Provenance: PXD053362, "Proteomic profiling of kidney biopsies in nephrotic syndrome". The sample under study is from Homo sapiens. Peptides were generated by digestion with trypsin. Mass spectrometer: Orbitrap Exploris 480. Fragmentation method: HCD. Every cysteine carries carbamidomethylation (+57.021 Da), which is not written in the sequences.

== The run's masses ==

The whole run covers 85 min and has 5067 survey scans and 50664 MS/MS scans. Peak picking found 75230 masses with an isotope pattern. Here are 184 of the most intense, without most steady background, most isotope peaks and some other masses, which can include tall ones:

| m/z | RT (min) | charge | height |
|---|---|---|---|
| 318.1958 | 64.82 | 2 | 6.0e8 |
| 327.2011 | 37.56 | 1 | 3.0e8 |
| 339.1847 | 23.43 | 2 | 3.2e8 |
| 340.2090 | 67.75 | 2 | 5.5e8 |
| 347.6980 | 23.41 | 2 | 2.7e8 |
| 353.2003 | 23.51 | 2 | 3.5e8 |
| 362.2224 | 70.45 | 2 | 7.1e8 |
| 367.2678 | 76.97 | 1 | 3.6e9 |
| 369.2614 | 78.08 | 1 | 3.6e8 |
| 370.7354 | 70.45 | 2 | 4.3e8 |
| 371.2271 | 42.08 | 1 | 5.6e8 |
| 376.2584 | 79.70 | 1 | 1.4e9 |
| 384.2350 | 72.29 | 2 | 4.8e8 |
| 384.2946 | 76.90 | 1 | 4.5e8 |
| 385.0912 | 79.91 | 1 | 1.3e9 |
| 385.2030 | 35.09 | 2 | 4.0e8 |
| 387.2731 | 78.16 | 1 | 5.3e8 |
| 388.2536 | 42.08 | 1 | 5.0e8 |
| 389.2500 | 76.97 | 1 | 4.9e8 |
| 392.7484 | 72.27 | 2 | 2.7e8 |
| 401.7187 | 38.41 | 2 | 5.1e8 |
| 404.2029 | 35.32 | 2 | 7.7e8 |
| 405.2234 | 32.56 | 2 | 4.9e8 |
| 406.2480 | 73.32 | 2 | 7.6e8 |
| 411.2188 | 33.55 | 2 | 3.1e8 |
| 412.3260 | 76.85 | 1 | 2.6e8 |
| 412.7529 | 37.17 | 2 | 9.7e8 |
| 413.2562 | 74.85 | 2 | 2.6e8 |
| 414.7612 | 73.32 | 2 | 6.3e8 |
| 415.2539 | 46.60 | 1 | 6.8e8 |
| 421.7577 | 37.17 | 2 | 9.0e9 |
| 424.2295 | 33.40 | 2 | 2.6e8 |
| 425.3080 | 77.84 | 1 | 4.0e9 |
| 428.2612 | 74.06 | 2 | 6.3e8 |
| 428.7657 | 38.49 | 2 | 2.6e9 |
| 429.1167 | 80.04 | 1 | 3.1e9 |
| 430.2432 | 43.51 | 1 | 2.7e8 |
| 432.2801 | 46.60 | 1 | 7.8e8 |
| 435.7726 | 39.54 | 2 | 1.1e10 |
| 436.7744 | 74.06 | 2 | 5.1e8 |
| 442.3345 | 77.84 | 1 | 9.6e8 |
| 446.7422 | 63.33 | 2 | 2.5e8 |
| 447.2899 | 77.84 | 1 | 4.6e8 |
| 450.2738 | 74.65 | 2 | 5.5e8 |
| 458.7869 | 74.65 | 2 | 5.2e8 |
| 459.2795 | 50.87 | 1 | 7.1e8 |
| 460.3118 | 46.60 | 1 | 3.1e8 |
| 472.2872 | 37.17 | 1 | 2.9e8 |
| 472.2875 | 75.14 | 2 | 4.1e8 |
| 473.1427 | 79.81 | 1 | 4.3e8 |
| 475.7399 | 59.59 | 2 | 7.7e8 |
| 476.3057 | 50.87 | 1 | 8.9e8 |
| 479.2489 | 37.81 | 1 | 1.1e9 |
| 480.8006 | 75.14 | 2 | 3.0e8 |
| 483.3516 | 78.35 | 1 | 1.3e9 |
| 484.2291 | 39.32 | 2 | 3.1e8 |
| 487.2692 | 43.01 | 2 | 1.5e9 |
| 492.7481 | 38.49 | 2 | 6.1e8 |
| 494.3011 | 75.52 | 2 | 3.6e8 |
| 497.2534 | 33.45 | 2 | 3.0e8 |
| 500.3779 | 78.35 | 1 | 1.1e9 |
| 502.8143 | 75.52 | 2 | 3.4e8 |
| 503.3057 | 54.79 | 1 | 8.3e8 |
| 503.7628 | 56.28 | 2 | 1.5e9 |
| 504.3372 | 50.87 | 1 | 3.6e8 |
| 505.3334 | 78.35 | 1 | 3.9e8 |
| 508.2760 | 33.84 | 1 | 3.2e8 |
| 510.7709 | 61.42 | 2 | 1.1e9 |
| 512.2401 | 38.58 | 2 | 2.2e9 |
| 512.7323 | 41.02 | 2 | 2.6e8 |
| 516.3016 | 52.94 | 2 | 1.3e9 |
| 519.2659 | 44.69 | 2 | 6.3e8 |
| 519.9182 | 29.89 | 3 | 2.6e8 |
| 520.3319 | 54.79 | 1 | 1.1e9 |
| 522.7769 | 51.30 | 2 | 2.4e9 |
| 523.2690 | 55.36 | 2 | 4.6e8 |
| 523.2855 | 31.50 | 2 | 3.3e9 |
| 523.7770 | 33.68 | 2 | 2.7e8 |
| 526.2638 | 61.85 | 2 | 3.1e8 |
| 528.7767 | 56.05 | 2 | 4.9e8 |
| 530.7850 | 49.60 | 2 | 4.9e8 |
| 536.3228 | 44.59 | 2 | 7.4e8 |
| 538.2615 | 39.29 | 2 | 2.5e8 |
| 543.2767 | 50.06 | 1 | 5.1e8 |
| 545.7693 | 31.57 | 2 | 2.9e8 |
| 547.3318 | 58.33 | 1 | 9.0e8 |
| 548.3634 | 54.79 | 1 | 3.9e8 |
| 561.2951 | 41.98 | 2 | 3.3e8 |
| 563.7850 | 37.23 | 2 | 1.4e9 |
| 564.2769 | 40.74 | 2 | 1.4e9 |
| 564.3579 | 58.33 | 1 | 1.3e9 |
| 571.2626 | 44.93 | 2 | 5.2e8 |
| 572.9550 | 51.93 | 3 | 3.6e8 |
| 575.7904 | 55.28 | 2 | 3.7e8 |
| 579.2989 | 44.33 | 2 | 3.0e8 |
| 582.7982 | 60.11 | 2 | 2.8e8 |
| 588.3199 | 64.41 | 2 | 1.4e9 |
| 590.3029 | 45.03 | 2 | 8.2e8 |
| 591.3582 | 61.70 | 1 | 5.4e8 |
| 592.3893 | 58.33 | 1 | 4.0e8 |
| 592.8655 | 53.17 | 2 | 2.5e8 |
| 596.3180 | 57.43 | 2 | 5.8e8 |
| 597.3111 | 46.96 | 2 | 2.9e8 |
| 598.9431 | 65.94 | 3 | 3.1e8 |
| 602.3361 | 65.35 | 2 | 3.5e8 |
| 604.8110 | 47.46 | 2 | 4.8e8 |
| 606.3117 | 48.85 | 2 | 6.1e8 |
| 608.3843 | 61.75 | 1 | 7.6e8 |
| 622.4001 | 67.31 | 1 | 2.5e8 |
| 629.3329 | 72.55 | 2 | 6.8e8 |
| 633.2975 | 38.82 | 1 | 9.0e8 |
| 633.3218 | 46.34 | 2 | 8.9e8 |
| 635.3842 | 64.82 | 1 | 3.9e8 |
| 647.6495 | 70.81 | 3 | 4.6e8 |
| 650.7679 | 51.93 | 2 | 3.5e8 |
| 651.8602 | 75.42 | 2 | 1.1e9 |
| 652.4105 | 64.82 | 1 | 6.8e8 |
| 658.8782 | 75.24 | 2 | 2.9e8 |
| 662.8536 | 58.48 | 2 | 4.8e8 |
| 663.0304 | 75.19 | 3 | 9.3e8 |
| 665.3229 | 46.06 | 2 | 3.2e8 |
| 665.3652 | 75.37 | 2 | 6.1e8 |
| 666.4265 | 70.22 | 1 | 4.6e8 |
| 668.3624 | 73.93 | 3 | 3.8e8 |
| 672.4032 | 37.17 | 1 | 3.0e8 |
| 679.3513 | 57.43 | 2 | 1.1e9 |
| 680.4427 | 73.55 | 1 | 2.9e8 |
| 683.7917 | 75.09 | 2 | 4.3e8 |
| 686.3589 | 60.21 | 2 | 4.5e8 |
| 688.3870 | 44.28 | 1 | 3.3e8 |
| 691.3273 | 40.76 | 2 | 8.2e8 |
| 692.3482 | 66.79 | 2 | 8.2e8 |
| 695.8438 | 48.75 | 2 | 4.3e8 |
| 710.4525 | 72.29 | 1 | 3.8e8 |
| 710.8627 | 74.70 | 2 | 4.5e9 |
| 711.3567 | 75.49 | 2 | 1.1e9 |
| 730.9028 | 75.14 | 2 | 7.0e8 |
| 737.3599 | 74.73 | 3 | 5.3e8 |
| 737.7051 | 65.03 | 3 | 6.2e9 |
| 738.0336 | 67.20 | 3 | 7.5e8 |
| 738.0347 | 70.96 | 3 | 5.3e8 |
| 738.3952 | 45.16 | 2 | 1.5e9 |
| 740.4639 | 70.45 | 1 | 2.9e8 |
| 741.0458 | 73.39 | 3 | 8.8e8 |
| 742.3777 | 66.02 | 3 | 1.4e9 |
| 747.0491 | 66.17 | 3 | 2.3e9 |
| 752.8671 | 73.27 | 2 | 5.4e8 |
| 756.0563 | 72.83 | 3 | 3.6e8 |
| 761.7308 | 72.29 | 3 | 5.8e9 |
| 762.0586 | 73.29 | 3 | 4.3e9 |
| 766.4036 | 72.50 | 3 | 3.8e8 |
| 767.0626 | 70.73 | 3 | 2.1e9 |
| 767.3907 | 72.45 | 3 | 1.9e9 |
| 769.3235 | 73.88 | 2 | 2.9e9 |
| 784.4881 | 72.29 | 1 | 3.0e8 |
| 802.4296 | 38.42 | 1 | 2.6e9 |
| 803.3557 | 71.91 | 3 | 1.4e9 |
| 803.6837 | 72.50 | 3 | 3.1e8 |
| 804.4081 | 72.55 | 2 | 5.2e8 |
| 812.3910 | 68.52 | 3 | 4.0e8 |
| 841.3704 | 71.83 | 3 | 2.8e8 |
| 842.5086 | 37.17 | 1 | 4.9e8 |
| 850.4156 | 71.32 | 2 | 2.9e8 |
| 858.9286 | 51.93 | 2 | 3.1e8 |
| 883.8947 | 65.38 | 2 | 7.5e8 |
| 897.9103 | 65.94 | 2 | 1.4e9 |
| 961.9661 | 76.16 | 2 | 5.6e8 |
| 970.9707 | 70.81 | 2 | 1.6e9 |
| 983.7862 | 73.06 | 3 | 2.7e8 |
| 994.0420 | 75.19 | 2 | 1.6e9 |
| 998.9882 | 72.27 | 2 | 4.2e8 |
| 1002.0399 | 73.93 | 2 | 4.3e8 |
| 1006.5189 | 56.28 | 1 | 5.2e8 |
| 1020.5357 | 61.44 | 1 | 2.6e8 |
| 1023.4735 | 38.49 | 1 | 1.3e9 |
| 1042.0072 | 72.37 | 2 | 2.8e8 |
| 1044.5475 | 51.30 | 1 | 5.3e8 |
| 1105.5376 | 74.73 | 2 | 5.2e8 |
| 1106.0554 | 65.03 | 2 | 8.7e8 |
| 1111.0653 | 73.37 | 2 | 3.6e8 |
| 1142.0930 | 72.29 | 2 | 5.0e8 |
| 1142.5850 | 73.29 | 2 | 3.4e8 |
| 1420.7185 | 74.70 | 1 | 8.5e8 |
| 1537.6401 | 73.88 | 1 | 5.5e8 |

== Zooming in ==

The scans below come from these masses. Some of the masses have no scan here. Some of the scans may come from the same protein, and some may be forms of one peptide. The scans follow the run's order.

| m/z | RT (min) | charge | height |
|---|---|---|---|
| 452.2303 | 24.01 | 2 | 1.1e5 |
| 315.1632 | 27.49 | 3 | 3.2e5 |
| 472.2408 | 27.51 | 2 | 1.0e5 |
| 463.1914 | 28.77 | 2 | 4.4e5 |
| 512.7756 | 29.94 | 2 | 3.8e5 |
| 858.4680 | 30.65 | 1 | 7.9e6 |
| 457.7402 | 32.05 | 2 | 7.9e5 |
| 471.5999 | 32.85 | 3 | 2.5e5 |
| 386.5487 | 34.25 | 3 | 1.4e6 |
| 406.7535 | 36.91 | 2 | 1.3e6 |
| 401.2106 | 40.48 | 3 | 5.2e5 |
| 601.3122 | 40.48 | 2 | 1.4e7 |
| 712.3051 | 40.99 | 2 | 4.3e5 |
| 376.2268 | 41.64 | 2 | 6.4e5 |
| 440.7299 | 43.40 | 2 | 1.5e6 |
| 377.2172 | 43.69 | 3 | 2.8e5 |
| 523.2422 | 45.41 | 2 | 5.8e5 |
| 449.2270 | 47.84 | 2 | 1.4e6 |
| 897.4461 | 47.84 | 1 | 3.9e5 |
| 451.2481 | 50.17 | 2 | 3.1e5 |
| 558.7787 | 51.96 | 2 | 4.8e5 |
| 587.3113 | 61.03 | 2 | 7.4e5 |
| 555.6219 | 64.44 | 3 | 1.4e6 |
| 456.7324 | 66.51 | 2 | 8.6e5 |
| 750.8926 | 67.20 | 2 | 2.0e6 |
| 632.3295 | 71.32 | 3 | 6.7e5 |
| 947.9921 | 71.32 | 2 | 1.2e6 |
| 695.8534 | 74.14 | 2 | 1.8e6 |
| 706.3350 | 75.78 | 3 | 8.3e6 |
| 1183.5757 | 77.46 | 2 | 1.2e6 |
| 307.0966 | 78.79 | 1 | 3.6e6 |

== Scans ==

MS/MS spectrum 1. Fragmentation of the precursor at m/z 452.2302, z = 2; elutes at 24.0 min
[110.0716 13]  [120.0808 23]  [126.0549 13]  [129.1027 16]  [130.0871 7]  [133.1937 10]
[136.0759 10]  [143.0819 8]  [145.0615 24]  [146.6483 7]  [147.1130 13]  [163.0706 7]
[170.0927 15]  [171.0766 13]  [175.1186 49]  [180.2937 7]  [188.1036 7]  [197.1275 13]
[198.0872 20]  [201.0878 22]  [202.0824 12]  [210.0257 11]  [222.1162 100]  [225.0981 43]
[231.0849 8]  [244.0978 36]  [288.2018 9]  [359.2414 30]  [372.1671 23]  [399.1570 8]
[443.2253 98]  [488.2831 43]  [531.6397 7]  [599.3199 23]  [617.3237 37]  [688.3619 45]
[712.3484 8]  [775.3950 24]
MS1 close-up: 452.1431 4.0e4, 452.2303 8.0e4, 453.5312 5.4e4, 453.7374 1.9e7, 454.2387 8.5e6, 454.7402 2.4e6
Call: QSAEEALR
Probability correct: 0.99
Annotated peaks:
175.1186 y1
188.1036 a2
198.0872 b2-H2O
201.0878 int. AE
288.2018 y2
359.2414 y3
443.2253 precursor-H2O 2+
488.2831 y4
599.3199 y5-H2O
617.3237 y5
688.3619 y6
775.3950 y7

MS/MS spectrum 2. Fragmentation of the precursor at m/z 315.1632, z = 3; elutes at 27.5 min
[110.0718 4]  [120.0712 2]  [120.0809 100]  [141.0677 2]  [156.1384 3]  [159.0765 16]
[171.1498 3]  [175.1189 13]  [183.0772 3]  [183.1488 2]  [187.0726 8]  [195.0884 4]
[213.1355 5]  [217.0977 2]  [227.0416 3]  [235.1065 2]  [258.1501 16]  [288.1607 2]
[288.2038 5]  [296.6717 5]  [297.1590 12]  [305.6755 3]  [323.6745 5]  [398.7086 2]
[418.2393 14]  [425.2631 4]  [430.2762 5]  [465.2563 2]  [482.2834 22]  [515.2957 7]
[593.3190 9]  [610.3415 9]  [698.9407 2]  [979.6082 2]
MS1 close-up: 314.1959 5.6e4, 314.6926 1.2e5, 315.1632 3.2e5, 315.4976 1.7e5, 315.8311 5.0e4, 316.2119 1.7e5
Call: FDAQGHLR
Probability correct: 0.99
Annotated peaks:
110.0718 immonium H
120.0809 immonium F
159.0765 int. DA-CO
175.1189 y1
187.0726 int. DA
195.0884 int. GH
213.1355 y3 2+
235.1065 a2
288.2038 y2
297.1590 y5-NH3 2+
305.6755 y5 2+
398.7086 y7 2+
425.2631 y3
465.2563 y4-NH3
482.2834 y4
593.3190 y5-NH3
610.3415 y5

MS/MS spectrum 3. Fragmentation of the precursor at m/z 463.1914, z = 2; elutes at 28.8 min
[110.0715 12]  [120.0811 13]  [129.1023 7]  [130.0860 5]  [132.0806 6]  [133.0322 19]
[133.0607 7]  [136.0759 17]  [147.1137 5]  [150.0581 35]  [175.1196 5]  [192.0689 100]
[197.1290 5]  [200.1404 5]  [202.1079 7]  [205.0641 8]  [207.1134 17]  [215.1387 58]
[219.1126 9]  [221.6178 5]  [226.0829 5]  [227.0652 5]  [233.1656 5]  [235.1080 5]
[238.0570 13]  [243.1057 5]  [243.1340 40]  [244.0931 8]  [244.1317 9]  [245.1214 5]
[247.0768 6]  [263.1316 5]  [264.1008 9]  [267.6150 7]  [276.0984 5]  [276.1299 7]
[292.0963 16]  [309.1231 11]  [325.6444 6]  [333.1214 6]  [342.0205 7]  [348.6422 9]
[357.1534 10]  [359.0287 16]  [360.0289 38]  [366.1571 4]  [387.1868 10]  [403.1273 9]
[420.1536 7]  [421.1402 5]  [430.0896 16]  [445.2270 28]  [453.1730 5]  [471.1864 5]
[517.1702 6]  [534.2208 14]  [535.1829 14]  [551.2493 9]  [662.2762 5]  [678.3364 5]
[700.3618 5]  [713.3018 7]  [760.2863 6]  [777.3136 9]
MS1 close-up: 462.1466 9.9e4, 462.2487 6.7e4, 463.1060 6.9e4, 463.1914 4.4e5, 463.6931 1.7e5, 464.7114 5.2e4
Call: LESGM[+15.9949]QNM
Probability correct: 0.99
Annotated peaks:
150.0581 y1
215.1387 a2
243.1340 b2
247.0768 y2-NH3
264.1008 y2
292.0963 int. SGM[+15.9949]
333.1214 int. GM[+15.9949]Q
387.1868 b4
420.1536 int. SGM[+15.9949]Q
421.1402 int. ESGM[+15.9949]
534.2208 b5
662.2762 b6

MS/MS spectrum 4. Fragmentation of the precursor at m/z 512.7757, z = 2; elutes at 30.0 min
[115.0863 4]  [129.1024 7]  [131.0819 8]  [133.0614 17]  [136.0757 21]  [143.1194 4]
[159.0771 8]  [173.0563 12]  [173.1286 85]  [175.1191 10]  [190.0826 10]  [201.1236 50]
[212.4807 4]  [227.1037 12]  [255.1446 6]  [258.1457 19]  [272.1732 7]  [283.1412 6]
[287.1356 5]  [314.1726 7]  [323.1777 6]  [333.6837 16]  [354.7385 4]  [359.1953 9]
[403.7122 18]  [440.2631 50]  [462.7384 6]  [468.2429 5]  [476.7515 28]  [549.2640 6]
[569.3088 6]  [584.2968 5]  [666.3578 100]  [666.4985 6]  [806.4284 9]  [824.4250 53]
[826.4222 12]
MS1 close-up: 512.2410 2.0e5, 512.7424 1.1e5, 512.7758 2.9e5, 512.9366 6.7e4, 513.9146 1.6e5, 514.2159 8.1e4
Call: SLGTPEPAPR
Probability correct: 0.99
Annotated peaks:
131.0819 int. GT-CO
159.0771 int. GT
173.1286 a2
175.1191 y1
201.1236 b2
227.1037 int. PE
255.1446 y2-NH3
258.1457 b3
272.1732 y2
333.6837 y6 2+
359.1953 b4
403.7122 y8-H2O 2+
440.2631 y4
569.3088 y5
666.3578 y6
806.4284 y8-H2O
824.4250 y8

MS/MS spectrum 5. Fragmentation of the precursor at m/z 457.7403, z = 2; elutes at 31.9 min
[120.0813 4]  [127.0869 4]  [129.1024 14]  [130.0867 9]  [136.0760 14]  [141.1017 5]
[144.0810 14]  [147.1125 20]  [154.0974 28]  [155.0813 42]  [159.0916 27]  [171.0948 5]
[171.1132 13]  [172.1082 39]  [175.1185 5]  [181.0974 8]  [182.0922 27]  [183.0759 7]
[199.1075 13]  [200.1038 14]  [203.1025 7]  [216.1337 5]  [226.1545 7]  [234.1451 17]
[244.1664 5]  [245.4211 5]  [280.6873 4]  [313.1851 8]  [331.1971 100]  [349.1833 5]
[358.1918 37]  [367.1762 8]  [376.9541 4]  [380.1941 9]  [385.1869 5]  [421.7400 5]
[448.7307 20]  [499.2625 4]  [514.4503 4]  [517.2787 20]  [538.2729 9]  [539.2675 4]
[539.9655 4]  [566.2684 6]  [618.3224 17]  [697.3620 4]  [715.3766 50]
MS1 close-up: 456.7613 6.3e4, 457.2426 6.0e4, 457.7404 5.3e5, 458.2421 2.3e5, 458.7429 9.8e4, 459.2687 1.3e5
Call: QAPTWPSK
Probability correct: 0.99
Annotated peaks:
129.1024 y1-H2O
130.0867 y1-NH3
147.1125 y1
159.0916 immonium W
171.1132 int. PT-CO
172.1082 a2
181.0974 int. PT-H2O
182.0922 b2-H2O
183.0759 b2-NH3
199.1075 int. PT
200.1038 b2
216.1337 y2-H2O
234.1451 y2
313.1851 y3-H2O
331.1971 y3
349.1833 y6-H2O 2+
358.1918 y6 2+
367.1762 int. PTW-H2O
380.1941 b4-H2O
385.1869 int. PTW
448.7307 precursor-H2O 2+
499.2625 y4-H2O
517.2787 y4
566.2684 b5-H2O
618.3224 y5
697.3620 y6-H2O
715.3766 y6

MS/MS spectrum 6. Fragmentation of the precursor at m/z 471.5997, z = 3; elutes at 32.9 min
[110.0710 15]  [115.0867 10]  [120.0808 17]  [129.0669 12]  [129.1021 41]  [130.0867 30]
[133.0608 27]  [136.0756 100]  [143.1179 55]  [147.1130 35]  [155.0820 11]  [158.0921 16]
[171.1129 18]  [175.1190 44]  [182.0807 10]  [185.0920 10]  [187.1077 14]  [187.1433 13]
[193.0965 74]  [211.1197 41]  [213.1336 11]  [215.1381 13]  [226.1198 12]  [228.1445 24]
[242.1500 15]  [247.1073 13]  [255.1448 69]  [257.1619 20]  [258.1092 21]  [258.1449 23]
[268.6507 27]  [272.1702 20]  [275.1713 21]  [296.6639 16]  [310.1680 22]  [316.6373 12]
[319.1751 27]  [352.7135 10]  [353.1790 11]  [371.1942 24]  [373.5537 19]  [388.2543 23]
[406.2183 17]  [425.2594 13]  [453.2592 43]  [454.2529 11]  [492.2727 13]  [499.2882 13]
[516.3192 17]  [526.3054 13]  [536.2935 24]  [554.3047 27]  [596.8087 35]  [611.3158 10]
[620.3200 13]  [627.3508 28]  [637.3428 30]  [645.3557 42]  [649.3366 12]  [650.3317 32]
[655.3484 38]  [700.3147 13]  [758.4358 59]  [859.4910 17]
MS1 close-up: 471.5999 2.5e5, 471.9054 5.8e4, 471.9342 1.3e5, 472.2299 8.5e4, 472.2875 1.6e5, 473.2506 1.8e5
Call: ARPQTTLEQLQK
Probability correct: 0.99
Annotated peaks:
129.1021 y1-H2O
130.0867 y1-NH3
147.1130 y1
211.1197 b2-NH3
228.1445 b2
257.1619 y2-H2O
258.1449 y2-NH3
268.6507 b5-H2O 2+
275.1713 y2
319.1751 b6-H2O 2+
353.1790 int. LEQ-H2O
371.1942 int. LEQ
388.2543 y3
425.2594 a4
453.2592 b4
499.2882 y4-NH3
516.3192 y4
526.3054 a5
536.2935 b5-H2O
554.3047 b5
627.3508 y5-H2O
637.3428 b6-H2O
645.3557 y5
655.3484 b6
758.4358 y6
859.4910 y7

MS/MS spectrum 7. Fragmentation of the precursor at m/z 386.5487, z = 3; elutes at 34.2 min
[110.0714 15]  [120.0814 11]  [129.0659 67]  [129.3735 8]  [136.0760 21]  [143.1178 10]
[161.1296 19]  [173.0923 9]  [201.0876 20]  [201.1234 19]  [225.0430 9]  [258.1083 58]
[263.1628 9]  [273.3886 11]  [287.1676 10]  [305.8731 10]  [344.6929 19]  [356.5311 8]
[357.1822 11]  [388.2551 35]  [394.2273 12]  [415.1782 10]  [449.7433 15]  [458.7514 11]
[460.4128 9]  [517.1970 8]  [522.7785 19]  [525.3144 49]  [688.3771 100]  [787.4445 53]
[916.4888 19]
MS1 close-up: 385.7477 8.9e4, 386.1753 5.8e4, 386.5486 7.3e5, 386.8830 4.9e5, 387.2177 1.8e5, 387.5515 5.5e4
Call: not identified

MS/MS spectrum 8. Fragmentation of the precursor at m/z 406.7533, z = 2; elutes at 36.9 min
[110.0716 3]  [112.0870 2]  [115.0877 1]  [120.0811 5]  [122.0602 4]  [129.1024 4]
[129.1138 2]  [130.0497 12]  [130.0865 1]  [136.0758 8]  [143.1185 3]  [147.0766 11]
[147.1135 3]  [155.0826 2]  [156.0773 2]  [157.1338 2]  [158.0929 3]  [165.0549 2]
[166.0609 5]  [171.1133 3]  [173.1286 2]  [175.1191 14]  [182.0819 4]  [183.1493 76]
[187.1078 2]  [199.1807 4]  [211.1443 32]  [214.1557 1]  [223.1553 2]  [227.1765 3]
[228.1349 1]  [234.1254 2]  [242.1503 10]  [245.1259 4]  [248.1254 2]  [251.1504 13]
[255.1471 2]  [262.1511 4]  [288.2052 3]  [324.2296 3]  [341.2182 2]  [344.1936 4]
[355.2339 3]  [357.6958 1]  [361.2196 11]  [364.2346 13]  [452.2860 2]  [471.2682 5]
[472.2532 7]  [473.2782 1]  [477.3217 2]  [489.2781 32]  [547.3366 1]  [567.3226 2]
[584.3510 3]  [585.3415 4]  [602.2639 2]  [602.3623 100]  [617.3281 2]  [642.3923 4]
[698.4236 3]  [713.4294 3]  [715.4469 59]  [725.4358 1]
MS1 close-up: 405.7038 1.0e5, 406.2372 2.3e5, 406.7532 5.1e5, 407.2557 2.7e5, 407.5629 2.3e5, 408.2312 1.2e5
Call: PLLQVSR
Probability correct: 0.99
Annotated peaks:
112.0870 immonium R-NH3
129.1138 immonium R
158.0929 y1-NH3
175.1191 y1
183.1493 a2
187.1078 int. VS
199.1807 int. LL-CO
211.1443 b2
214.1557 int. LQ-CO
227.1765 int. LL
228.1349 int. QV
242.1503 int. LQ
245.1259 y2-NH3
262.1511 y2
324.2296 b3
341.2182 int. LQV
344.1936 y3-NH3
355.2339 int. LLQ
361.2196 y3
452.2860 b4
471.2682 y4-H2O
472.2532 y4-NH3
489.2781 y4
584.3510 y5-H2O
585.3415 y5-NH3
602.3623 y5
698.4236 y6-NH3
715.4469 y6

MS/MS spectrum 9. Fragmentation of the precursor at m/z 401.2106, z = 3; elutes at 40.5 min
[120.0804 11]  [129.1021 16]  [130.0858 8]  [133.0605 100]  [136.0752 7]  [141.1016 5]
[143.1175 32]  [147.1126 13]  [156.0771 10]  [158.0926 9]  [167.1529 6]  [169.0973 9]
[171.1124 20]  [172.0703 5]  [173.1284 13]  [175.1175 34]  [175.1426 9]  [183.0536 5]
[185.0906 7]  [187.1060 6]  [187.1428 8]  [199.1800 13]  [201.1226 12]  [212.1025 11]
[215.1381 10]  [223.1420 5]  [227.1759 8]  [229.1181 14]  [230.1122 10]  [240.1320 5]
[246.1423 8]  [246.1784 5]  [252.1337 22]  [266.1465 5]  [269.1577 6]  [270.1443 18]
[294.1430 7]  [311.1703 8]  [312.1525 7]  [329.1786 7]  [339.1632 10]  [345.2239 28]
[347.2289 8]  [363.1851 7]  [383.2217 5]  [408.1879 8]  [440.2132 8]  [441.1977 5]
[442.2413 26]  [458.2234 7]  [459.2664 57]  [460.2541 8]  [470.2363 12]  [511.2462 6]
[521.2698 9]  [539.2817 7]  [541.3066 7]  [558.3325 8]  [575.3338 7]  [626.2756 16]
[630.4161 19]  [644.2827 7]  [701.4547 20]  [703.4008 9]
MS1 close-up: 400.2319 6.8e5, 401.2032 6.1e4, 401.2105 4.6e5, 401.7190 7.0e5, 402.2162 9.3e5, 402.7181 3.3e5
Call: QTVEADVNGLR
Probability correct: 0.99
Annotated peaks:
158.0926 y1-NH3
175.1175 y1
212.1025 b2-H2O
230.1122 b2
311.1703 b3-H2O
312.1525 b3-NH3
329.1786 b3
345.2239 y3
440.2132 b4-H2O
441.1977 b4-NH3
442.2413 y4-NH3
458.2234 b4
459.2664 y4
511.2462 b5-H2O
541.3066 y5-NH3
558.3325 y5
626.2756 b6-H2O
644.2827 b6

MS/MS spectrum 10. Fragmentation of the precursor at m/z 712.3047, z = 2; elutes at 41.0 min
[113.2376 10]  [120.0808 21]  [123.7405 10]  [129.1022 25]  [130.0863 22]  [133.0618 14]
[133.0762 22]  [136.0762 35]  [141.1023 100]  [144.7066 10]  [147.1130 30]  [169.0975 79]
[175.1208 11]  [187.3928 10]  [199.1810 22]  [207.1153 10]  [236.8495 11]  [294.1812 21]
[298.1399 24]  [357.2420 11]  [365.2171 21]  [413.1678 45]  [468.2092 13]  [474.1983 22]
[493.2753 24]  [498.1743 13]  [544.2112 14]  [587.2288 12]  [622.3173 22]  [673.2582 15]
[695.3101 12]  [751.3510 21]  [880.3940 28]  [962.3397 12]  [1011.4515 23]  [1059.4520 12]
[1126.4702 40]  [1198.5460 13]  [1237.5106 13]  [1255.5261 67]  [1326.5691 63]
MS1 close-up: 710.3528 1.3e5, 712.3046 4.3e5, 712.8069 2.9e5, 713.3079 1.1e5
Call: PAEDMEEEQAFK
Probability correct: 0.99
Annotated peaks:
120.0808 immonium F
129.1022 y1-H2O
130.0863 y1-NH3
141.1023 a2
147.1130 y1
169.0975 b2
294.1812 y2
298.1399 b3
365.2171 y3
413.1678 b4
493.2753 y4
544.2112 b5
622.3173 y5
673.2582 b6
751.3510 y6
880.3940 y7
1011.4515 y8
1126.4702 y9
1237.5106 y10-H2O
1255.5261 y10
1326.5691 y11

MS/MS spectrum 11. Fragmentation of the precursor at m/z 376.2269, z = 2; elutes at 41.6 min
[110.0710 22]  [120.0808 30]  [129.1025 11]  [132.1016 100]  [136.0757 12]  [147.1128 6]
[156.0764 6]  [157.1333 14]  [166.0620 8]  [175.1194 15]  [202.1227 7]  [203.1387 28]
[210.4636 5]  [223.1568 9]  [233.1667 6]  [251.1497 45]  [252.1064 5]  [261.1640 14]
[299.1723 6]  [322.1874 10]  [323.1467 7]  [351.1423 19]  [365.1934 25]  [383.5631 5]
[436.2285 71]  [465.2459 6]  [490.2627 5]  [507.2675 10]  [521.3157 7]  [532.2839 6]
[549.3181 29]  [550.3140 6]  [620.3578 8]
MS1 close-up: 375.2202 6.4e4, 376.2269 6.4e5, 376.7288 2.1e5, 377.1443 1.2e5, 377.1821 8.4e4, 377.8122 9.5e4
Call: LHNALAL
Probability correct: 0.95
Annotated peaks:
110.0710 immonium H
132.1016 y1
203.1387 y2
223.1568 a2
251.1497 b2
252.1064 int. HN
299.1723 int. NAL
323.1467 int. HNA
365.1934 b3
436.2285 b4
521.3157 a5
532.2839 b5-NH3
549.3181 b5
620.3578 b6

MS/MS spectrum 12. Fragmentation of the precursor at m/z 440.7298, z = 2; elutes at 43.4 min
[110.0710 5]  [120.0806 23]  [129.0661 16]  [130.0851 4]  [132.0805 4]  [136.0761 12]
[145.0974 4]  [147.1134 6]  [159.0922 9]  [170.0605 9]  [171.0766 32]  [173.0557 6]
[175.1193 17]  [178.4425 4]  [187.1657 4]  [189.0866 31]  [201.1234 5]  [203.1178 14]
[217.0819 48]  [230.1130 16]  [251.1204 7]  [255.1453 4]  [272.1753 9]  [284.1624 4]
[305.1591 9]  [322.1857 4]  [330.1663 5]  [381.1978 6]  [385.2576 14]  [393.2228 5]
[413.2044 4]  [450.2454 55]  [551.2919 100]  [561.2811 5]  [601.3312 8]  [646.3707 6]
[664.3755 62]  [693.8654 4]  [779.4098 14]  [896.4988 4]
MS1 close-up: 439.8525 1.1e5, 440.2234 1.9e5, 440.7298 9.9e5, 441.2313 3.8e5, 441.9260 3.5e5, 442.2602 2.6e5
Call: TDLTGAFR
Probability correct: 0.99
Annotated peaks:
120.0806 immonium F
129.0661 int. GA
175.1193 y1
189.0866 a2
217.0819 b2
230.1130 int. TGA
305.1591 y2-NH3
322.1857 y2
330.1663 b3
381.1978 y7-H2O 2+
393.2228 y3
413.2044 b4-H2O
450.2454 y4
551.2919 y5
646.3707 y6-H2O
664.3755 y6
779.4098 y7

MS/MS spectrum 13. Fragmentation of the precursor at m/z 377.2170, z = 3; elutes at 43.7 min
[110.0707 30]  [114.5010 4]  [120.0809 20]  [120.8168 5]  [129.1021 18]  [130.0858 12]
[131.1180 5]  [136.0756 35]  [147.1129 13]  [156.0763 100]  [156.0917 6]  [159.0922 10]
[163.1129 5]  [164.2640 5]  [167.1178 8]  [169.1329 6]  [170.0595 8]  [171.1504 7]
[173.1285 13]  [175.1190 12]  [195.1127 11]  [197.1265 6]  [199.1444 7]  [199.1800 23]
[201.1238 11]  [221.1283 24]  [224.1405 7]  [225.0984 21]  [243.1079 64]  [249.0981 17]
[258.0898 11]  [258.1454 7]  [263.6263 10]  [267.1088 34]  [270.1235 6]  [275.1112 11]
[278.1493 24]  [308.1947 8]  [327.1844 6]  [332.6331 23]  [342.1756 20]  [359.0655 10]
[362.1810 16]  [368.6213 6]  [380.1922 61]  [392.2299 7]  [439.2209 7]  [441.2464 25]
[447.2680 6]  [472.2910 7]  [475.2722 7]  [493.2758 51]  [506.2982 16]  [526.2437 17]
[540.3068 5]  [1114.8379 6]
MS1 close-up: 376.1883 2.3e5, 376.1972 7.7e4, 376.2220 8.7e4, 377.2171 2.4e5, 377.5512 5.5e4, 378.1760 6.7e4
Call: EHIIPVVVSH
Probability correct: 0.99
Annotated peaks:
110.0707 immonium H
156.0763 y1
169.1329 int. PV-CO
171.1504 int. VV-CO
197.1265 int. PV
199.1444 int. VV
221.1283 y4 2+
225.0984 y2-H2O
243.1079 y2
249.0981 b2-H2O
267.1088 b2
342.1756 y3
362.1810 b3-H2O
380.1922 b3
441.2464 y4
475.2722 b4-H2O
493.2758 b4
540.3068 y5

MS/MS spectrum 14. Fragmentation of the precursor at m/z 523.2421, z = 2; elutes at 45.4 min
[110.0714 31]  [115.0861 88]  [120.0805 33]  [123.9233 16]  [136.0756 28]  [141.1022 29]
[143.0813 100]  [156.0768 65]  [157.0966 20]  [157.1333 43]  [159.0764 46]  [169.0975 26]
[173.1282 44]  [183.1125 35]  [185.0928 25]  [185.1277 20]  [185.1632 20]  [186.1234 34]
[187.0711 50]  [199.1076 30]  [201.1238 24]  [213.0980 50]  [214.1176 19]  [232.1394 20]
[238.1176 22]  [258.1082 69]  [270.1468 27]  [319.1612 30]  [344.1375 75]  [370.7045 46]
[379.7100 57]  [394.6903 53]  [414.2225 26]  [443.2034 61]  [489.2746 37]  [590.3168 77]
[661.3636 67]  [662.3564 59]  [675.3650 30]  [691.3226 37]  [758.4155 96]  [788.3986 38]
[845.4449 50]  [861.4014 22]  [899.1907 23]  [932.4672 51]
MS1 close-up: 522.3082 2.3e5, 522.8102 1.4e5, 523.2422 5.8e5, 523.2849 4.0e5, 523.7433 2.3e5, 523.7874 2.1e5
Call: AADPTFVMGH
Probability correct: 0.99
Annotated peaks:
110.0714 immonium H
115.0861 a2
120.0805 immonium F
143.0813 b2
156.0768 y1
213.0980 y2
258.1082 b3
344.1375 y3
394.6903 y7 2+
443.2034 y4
691.3226 y6

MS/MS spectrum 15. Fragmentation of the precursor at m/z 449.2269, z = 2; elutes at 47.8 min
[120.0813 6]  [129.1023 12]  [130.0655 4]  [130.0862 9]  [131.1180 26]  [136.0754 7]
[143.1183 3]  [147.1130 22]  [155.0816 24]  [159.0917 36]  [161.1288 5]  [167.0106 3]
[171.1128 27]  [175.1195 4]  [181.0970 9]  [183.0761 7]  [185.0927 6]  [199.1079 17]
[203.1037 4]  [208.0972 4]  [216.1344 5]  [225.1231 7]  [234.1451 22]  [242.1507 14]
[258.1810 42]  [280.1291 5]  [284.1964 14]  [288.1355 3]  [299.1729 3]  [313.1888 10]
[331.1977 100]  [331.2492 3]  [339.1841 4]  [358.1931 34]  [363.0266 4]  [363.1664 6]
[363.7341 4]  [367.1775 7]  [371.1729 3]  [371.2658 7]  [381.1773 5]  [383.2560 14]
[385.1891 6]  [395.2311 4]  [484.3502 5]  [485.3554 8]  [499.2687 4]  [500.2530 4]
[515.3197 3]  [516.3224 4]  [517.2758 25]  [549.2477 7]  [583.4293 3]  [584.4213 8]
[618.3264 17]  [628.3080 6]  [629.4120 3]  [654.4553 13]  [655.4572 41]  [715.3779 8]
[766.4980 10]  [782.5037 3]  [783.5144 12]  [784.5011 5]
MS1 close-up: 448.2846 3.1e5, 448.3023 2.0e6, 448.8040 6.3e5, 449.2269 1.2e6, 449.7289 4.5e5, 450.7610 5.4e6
Against scan 5, the neutral mass is about 17.03 Da lighter. Recurring here: scan 5's y1, y2, y3, y4, y5, y6 and y6 2+. Moved by the same mass: scan 5's b2 to 183.0761.
Call: [-17.0265]-QAPTWPSK
Probability correct: 0.99
Annotated peaks:
129.1023 y1-H2O
130.0862 y1-NH3
147.1130 y1
155.0816 a2
159.0917 immonium W
171.1128 int. PT-CO
181.0970 int. PT-H2O
183.0761 b2
185.0927 int. PS
199.1079 int. PT
216.1344 y2-H2O
234.1451 y2
280.1291 b3
288.1355 int. TW
313.1888 y3-H2O
331.1977 y3
358.1931 y6 2+
363.1664 b4-H2O
367.1775 int. PTW-H2O
371.1729 int. WPS
381.1773 b4
385.1891 int. PTW
499.2687 y4-H2O
500.2530 y4-NH3
517.2758 y4
549.2477 b5-H2O
618.3264 y5
715.3779 y6

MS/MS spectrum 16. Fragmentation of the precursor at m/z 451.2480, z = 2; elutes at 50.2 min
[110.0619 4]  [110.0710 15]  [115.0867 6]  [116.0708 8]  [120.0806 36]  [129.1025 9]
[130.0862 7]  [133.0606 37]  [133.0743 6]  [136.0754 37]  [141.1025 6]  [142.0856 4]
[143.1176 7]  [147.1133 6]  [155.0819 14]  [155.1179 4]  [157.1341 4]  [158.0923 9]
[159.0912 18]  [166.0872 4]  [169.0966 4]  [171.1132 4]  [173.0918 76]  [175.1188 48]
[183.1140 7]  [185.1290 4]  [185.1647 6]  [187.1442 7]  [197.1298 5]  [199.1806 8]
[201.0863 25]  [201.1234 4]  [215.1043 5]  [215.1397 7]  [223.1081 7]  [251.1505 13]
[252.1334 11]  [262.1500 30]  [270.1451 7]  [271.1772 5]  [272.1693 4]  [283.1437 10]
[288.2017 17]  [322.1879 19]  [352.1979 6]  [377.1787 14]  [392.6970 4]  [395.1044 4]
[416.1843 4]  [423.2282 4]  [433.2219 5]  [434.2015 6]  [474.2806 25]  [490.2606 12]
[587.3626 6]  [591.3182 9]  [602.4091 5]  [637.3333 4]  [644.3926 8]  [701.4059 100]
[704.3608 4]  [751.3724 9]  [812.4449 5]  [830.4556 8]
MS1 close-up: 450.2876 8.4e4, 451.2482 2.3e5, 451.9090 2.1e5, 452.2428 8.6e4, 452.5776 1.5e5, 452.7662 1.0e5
Call: AEGGLWLR
Probability correct: 0.99
Annotated peaks:
143.1176 int. GL-CO
158.0923 y1-NH3
159.0912 immonium W
171.1132 int. GL
173.0918 a2
175.1188 y1
201.0863 b2
271.1772 y2-NH3
288.2017 y2
474.2806 y3
587.3626 y4
644.3926 y5
701.4059 y6
812.4449 y7-H2O
830.4556 y7

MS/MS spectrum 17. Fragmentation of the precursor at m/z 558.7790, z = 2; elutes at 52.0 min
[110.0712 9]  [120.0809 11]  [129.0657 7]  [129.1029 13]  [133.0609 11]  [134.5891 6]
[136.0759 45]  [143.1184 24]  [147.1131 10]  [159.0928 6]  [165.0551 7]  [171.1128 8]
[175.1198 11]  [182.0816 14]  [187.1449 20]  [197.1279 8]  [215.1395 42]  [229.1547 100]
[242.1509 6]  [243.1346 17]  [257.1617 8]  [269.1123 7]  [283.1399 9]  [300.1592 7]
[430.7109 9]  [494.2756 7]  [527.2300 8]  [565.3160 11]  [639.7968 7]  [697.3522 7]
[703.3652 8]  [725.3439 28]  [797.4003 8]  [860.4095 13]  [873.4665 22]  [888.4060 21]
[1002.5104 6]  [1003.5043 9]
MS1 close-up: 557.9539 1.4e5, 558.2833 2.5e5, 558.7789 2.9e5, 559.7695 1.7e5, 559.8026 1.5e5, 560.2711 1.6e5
Call: GLVSHACYPL
Probability correct: 0.99
Annotated peaks:
110.0712 immonium H
136.0759 immonium Y
143.1184 a2
171.1128 b2
229.1547 y2
494.2756 b5
565.3160 b6
697.3522 a7
725.3439 b7
860.4095 a8
888.4060 b8

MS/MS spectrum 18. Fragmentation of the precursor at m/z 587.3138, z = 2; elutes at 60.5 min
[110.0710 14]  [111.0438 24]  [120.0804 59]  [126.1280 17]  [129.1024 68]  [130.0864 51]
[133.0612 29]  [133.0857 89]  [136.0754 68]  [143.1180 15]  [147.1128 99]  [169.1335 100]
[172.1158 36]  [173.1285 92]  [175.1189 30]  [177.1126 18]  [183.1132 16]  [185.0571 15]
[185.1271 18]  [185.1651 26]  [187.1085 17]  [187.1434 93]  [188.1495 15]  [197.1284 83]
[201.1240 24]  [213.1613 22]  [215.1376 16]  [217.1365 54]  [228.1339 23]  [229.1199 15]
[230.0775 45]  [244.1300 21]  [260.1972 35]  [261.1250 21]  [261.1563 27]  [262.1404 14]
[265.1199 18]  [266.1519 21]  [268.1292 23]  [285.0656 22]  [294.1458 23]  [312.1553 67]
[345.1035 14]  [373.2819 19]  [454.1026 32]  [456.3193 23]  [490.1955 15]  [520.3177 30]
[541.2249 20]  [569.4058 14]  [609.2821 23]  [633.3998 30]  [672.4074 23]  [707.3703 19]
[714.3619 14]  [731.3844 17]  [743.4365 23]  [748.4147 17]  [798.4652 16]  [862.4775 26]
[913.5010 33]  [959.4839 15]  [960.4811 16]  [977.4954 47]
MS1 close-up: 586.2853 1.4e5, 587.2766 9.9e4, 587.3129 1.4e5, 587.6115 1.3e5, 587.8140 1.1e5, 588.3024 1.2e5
Call: TLN[-17.0265]NDIM[+15.9949]LIK
Probability correct: 0.80
Close rivals: TLNN[-17.0265]DIM[+15.9949]LIK [0.05]
Annotated peaks for the first candidate:
129.1024 y1-H2O
130.0864 y1-NH3
147.1128 y1
187.1434 a2
197.1284 b2-H2O
215.1376 b2
260.1972 y2
294.1458 b3-H2O
312.1553 b3
373.2819 y3
456.3193 y4-CH4SO
490.1955 int. NDIM[+15.9949]
520.3177 y4
541.2249 b5
569.4058 y5-CH4SO
633.3998 y5
748.4147 y6
862.4775 y7
959.4839 y8
960.4811 y8 isotope

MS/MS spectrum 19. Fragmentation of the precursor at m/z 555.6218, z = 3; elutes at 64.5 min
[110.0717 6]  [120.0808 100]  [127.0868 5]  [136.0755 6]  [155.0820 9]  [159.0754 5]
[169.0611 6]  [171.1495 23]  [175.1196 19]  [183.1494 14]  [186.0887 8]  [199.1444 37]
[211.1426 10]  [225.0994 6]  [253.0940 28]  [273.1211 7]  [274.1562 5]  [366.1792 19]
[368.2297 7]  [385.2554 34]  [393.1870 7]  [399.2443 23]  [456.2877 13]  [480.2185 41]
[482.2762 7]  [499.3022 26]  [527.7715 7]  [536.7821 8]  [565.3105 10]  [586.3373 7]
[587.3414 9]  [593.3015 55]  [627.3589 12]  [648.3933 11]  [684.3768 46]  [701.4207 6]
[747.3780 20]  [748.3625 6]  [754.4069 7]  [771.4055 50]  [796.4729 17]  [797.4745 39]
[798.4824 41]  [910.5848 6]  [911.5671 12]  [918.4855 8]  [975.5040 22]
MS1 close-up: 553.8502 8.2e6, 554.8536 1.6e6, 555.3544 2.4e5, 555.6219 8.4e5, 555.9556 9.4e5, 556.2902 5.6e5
Call: DHINLPGFSGQNPLR
Probability correct: 0.99
Annotated peaks:
110.0717 immonium H
120.0808 immonium F
127.0868 int. PG-CO
155.0820 int. PG
175.1196 y1
183.1494 int. LP-CO
186.0887 int. GQ
211.1426 int. LP
225.0994 a2
253.0940 b2
273.1211 int. SGQ
366.1792 b3
368.2297 y3-NH3
385.2554 y3
480.2185 b4
482.2762 y4-NH3
499.3022 y4
527.7715 y10-H2O 2+
536.7821 y10 2+
565.3105 a5
593.3015 b5
627.3589 y5
684.3768 y6
747.3780 b7
771.4055 y7
918.4855 y8
975.5040 y9

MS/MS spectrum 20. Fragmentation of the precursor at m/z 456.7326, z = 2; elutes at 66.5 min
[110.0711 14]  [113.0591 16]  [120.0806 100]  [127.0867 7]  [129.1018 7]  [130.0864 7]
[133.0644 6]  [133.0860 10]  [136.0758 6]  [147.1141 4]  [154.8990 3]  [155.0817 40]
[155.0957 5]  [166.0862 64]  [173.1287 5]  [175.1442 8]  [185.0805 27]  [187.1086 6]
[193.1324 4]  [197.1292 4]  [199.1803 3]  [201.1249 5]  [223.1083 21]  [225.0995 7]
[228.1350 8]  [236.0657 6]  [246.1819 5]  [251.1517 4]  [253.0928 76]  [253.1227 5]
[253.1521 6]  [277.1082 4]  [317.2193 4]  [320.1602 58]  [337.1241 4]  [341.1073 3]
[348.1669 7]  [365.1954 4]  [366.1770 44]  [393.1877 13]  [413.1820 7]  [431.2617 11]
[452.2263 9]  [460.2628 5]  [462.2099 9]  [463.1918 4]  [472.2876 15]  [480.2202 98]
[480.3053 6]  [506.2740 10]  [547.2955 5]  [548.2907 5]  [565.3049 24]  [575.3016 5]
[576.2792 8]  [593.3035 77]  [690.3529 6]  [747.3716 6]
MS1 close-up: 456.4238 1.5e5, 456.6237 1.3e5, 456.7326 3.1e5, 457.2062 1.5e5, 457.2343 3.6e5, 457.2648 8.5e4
Compared with scan 19, this peptide measures about 752.39 Da lighter. Shared peaks include scan 19's b2, b3, b4, b5 and b7. Moved by the same mass: that scan's y9 to 223.1083 (y2 here).
Call: DHINLPGF
Probability correct: 0.99
Annotated peaks:
110.0711 immonium H
120.0806 immonium F
127.0867 int. PG-CO
155.0817 int. PG
166.0862 y1
223.1083 y2
225.0995 a2
228.1350 int. IN
251.1517 int. HI
253.0928 b2
320.1602 y3
348.1669 b3-H2O
365.1954 int. HIN
366.1770 b3
452.2263 a4
462.2099 b4-H2O
463.1918 b4-NH3
480.2202 b4
565.3049 a5
576.2792 b5-NH3
593.3035 b5
690.3529 b6
747.3716 b7

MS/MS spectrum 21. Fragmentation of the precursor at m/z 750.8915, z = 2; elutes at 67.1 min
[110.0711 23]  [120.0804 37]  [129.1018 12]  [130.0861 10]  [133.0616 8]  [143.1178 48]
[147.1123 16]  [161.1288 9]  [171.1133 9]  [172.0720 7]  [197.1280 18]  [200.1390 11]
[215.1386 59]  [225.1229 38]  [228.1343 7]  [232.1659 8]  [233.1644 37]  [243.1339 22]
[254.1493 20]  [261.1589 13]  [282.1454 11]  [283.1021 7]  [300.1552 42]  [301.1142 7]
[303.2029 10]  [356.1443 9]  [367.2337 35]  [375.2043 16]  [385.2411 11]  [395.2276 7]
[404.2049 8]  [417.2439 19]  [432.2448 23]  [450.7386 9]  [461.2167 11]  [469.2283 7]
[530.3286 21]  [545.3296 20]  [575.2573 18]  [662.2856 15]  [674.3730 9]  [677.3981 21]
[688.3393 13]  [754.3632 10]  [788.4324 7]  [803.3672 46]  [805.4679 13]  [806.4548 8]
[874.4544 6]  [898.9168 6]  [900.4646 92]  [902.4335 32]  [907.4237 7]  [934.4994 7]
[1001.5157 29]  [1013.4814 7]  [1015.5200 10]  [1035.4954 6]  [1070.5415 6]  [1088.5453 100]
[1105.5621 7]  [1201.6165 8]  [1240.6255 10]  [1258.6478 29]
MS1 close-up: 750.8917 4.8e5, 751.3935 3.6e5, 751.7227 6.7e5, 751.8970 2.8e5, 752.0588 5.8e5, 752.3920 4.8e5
Call: ELGISTPEELGLDK
Probability correct: 0.99
Annotated peaks:
129.1018 y1-H2O
130.0861 y1-NH3
143.1178 int. LG-CO
147.1123 y1
171.1133 int. LG
215.1386 a2
225.1229 b2-H2O
243.1339 b2
282.1454 b3-H2O
300.1552 b3
356.1443 int. PEE
395.2276 b4-H2O
432.2448 y4
450.7386 y8 2+
469.2283 int. PEEL
545.3296 y5
674.3730 y6
900.4646 y8
1001.5157 y9
1070.5415 y10-H2O
1088.5453 y10
1201.6165 y11
1240.6255 y12-H2O
1258.6478 y12

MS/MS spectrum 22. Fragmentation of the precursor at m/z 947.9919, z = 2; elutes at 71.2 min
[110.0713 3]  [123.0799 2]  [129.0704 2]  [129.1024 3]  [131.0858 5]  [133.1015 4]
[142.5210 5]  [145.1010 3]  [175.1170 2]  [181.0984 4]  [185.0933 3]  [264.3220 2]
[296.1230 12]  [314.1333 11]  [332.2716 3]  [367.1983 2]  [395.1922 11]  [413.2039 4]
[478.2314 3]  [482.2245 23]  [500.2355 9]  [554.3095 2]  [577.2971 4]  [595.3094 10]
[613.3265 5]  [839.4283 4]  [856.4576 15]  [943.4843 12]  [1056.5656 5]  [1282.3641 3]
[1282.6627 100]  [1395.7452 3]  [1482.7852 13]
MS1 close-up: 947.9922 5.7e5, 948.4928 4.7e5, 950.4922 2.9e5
Call: DPTVSIPELSPPGTEVTR
Probability correct: 0.90
Annotated peaks:
175.1170 y1
185.0933 a2
296.1230 b3-H2O
314.1333 b3
395.1922 b4-H2O
413.2039 b4
482.2245 b5-H2O
500.2355 b5
595.3094 b6-H2O
613.3265 b6
839.4283 b8
856.4576 y8
943.4843 y9
1056.5656 y10
1282.6627 y12
1395.7452 y13
1482.7852 y14

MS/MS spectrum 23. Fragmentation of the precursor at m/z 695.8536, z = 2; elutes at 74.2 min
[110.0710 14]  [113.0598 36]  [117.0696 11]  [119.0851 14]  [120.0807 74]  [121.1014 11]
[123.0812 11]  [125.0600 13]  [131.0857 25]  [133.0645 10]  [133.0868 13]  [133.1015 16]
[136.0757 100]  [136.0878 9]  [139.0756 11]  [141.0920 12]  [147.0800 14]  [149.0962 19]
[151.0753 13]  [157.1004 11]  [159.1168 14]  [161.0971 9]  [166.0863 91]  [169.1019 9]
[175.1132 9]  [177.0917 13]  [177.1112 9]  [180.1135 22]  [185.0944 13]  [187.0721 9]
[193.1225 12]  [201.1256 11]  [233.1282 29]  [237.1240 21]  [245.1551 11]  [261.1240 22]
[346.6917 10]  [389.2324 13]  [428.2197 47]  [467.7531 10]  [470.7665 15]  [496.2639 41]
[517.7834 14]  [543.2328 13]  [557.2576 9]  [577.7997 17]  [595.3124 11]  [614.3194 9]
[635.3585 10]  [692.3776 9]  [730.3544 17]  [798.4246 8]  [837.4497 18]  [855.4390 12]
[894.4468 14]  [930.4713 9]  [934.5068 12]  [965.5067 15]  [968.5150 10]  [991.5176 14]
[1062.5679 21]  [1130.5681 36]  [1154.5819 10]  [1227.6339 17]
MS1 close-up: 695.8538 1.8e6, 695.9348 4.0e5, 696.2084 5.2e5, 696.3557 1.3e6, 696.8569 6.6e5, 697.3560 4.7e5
Call: YPSLSLHGIEGAF
Probability correct: 0.95
Close rivals: YPSLSIHGIEGAF [0.05]
Annotated peaks for the first candidate:
110.0710 immonium H
120.0807 immonium F
136.0757 immonium Y
166.0863 y1
185.0944 int. PS
187.0721 int. EG
201.1256 int. SL
233.1282 a2
237.1240 y2
261.1240 b2
428.2197 b8 2+
577.7997 b11 2+
614.3194 y12 2+
730.3544 y7
798.4246 b7
855.4390 b8
930.4713 y9
968.5150 b9
1130.5681 y11
1154.5819 b11
1227.6339 y12

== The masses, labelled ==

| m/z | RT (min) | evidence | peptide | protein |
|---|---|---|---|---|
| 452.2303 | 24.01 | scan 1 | QSAEEALR | KHK |
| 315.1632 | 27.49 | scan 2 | FDAQGHLR | PCK1 |
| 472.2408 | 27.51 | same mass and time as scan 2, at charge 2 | FDAQGHLR | PCK1 |
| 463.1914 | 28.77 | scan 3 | LESGM[+15.9949]QNM | KRT8 (or a close relative) |
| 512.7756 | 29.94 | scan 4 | SLGTPEPAPR | TNS1 |
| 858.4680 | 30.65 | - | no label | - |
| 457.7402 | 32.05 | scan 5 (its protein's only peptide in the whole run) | QAPTWPSK | LORICRIN (rests on one peptide) |
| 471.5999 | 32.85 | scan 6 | ARPQTTLEQLQK | ACAA2 |
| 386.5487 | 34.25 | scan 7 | no label | - |
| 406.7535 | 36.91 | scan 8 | PLLQVSR | MYH9 |
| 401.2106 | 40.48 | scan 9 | QTVEADVNGLR | KRT16 (or a close relative), a contaminant |
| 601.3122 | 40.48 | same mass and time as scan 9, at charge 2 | QTVEADVNGLR | KRT16 (or a close relative), a contaminant |
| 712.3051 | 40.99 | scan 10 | PAEDMEEEQAFK | HNRNPK |
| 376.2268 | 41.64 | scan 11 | LHNALAL | EHHADH |
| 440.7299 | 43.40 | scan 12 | TDLTGAFR | DDC |
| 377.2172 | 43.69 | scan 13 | EHIIPVVVSH | CDH16 |
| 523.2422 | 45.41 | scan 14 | AADPTFVMGH | TTC38 |
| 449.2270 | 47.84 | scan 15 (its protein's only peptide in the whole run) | [-17.0265]-QAPTWPSK | LORICRIN (rests on one peptide) |
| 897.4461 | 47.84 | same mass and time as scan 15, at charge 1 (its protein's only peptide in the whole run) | [-17.0265]-QAPTWPSK | LORICRIN (rests on one peptide) |
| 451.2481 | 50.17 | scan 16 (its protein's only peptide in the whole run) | AEGGLWLR | CYP4F2 (or a close relative) (rests on one peptide) |
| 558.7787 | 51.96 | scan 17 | GLVSHACYPL | TINAG |
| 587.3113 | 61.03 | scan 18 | TLN[-17.0265]NDIM[+15.9949]LIK (site uncertain) | PRSS1 |
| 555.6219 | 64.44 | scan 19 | DHINLPGFSGQNPLR | PNP |
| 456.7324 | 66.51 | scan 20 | DHINLPGF | PNP |
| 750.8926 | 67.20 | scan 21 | ELGISTPEELGLDK | COX5A |
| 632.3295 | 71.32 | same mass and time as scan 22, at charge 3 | DPTVSIPELSPPGTEVTR | CDH16 |
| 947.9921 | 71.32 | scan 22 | DPTVSIPELSPPGTEVTR | CDH16 |
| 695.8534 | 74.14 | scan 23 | YPSLSLHGIEGAF | CNDP2 (or a close relative) |
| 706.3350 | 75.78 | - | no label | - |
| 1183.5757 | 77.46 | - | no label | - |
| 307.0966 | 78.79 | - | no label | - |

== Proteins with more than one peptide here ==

- Scans 13 and 22: 2 peptides of Cadherin-16 (CDH16, O75309). These scans cover residues 340-357 and 739-748 of its 829 residues.
- Scans 19 and 20: 2 peptides of Purine nucleoside phosphorylase (PNP, P00491). These scans cover residues 134-148 of its 289 residues.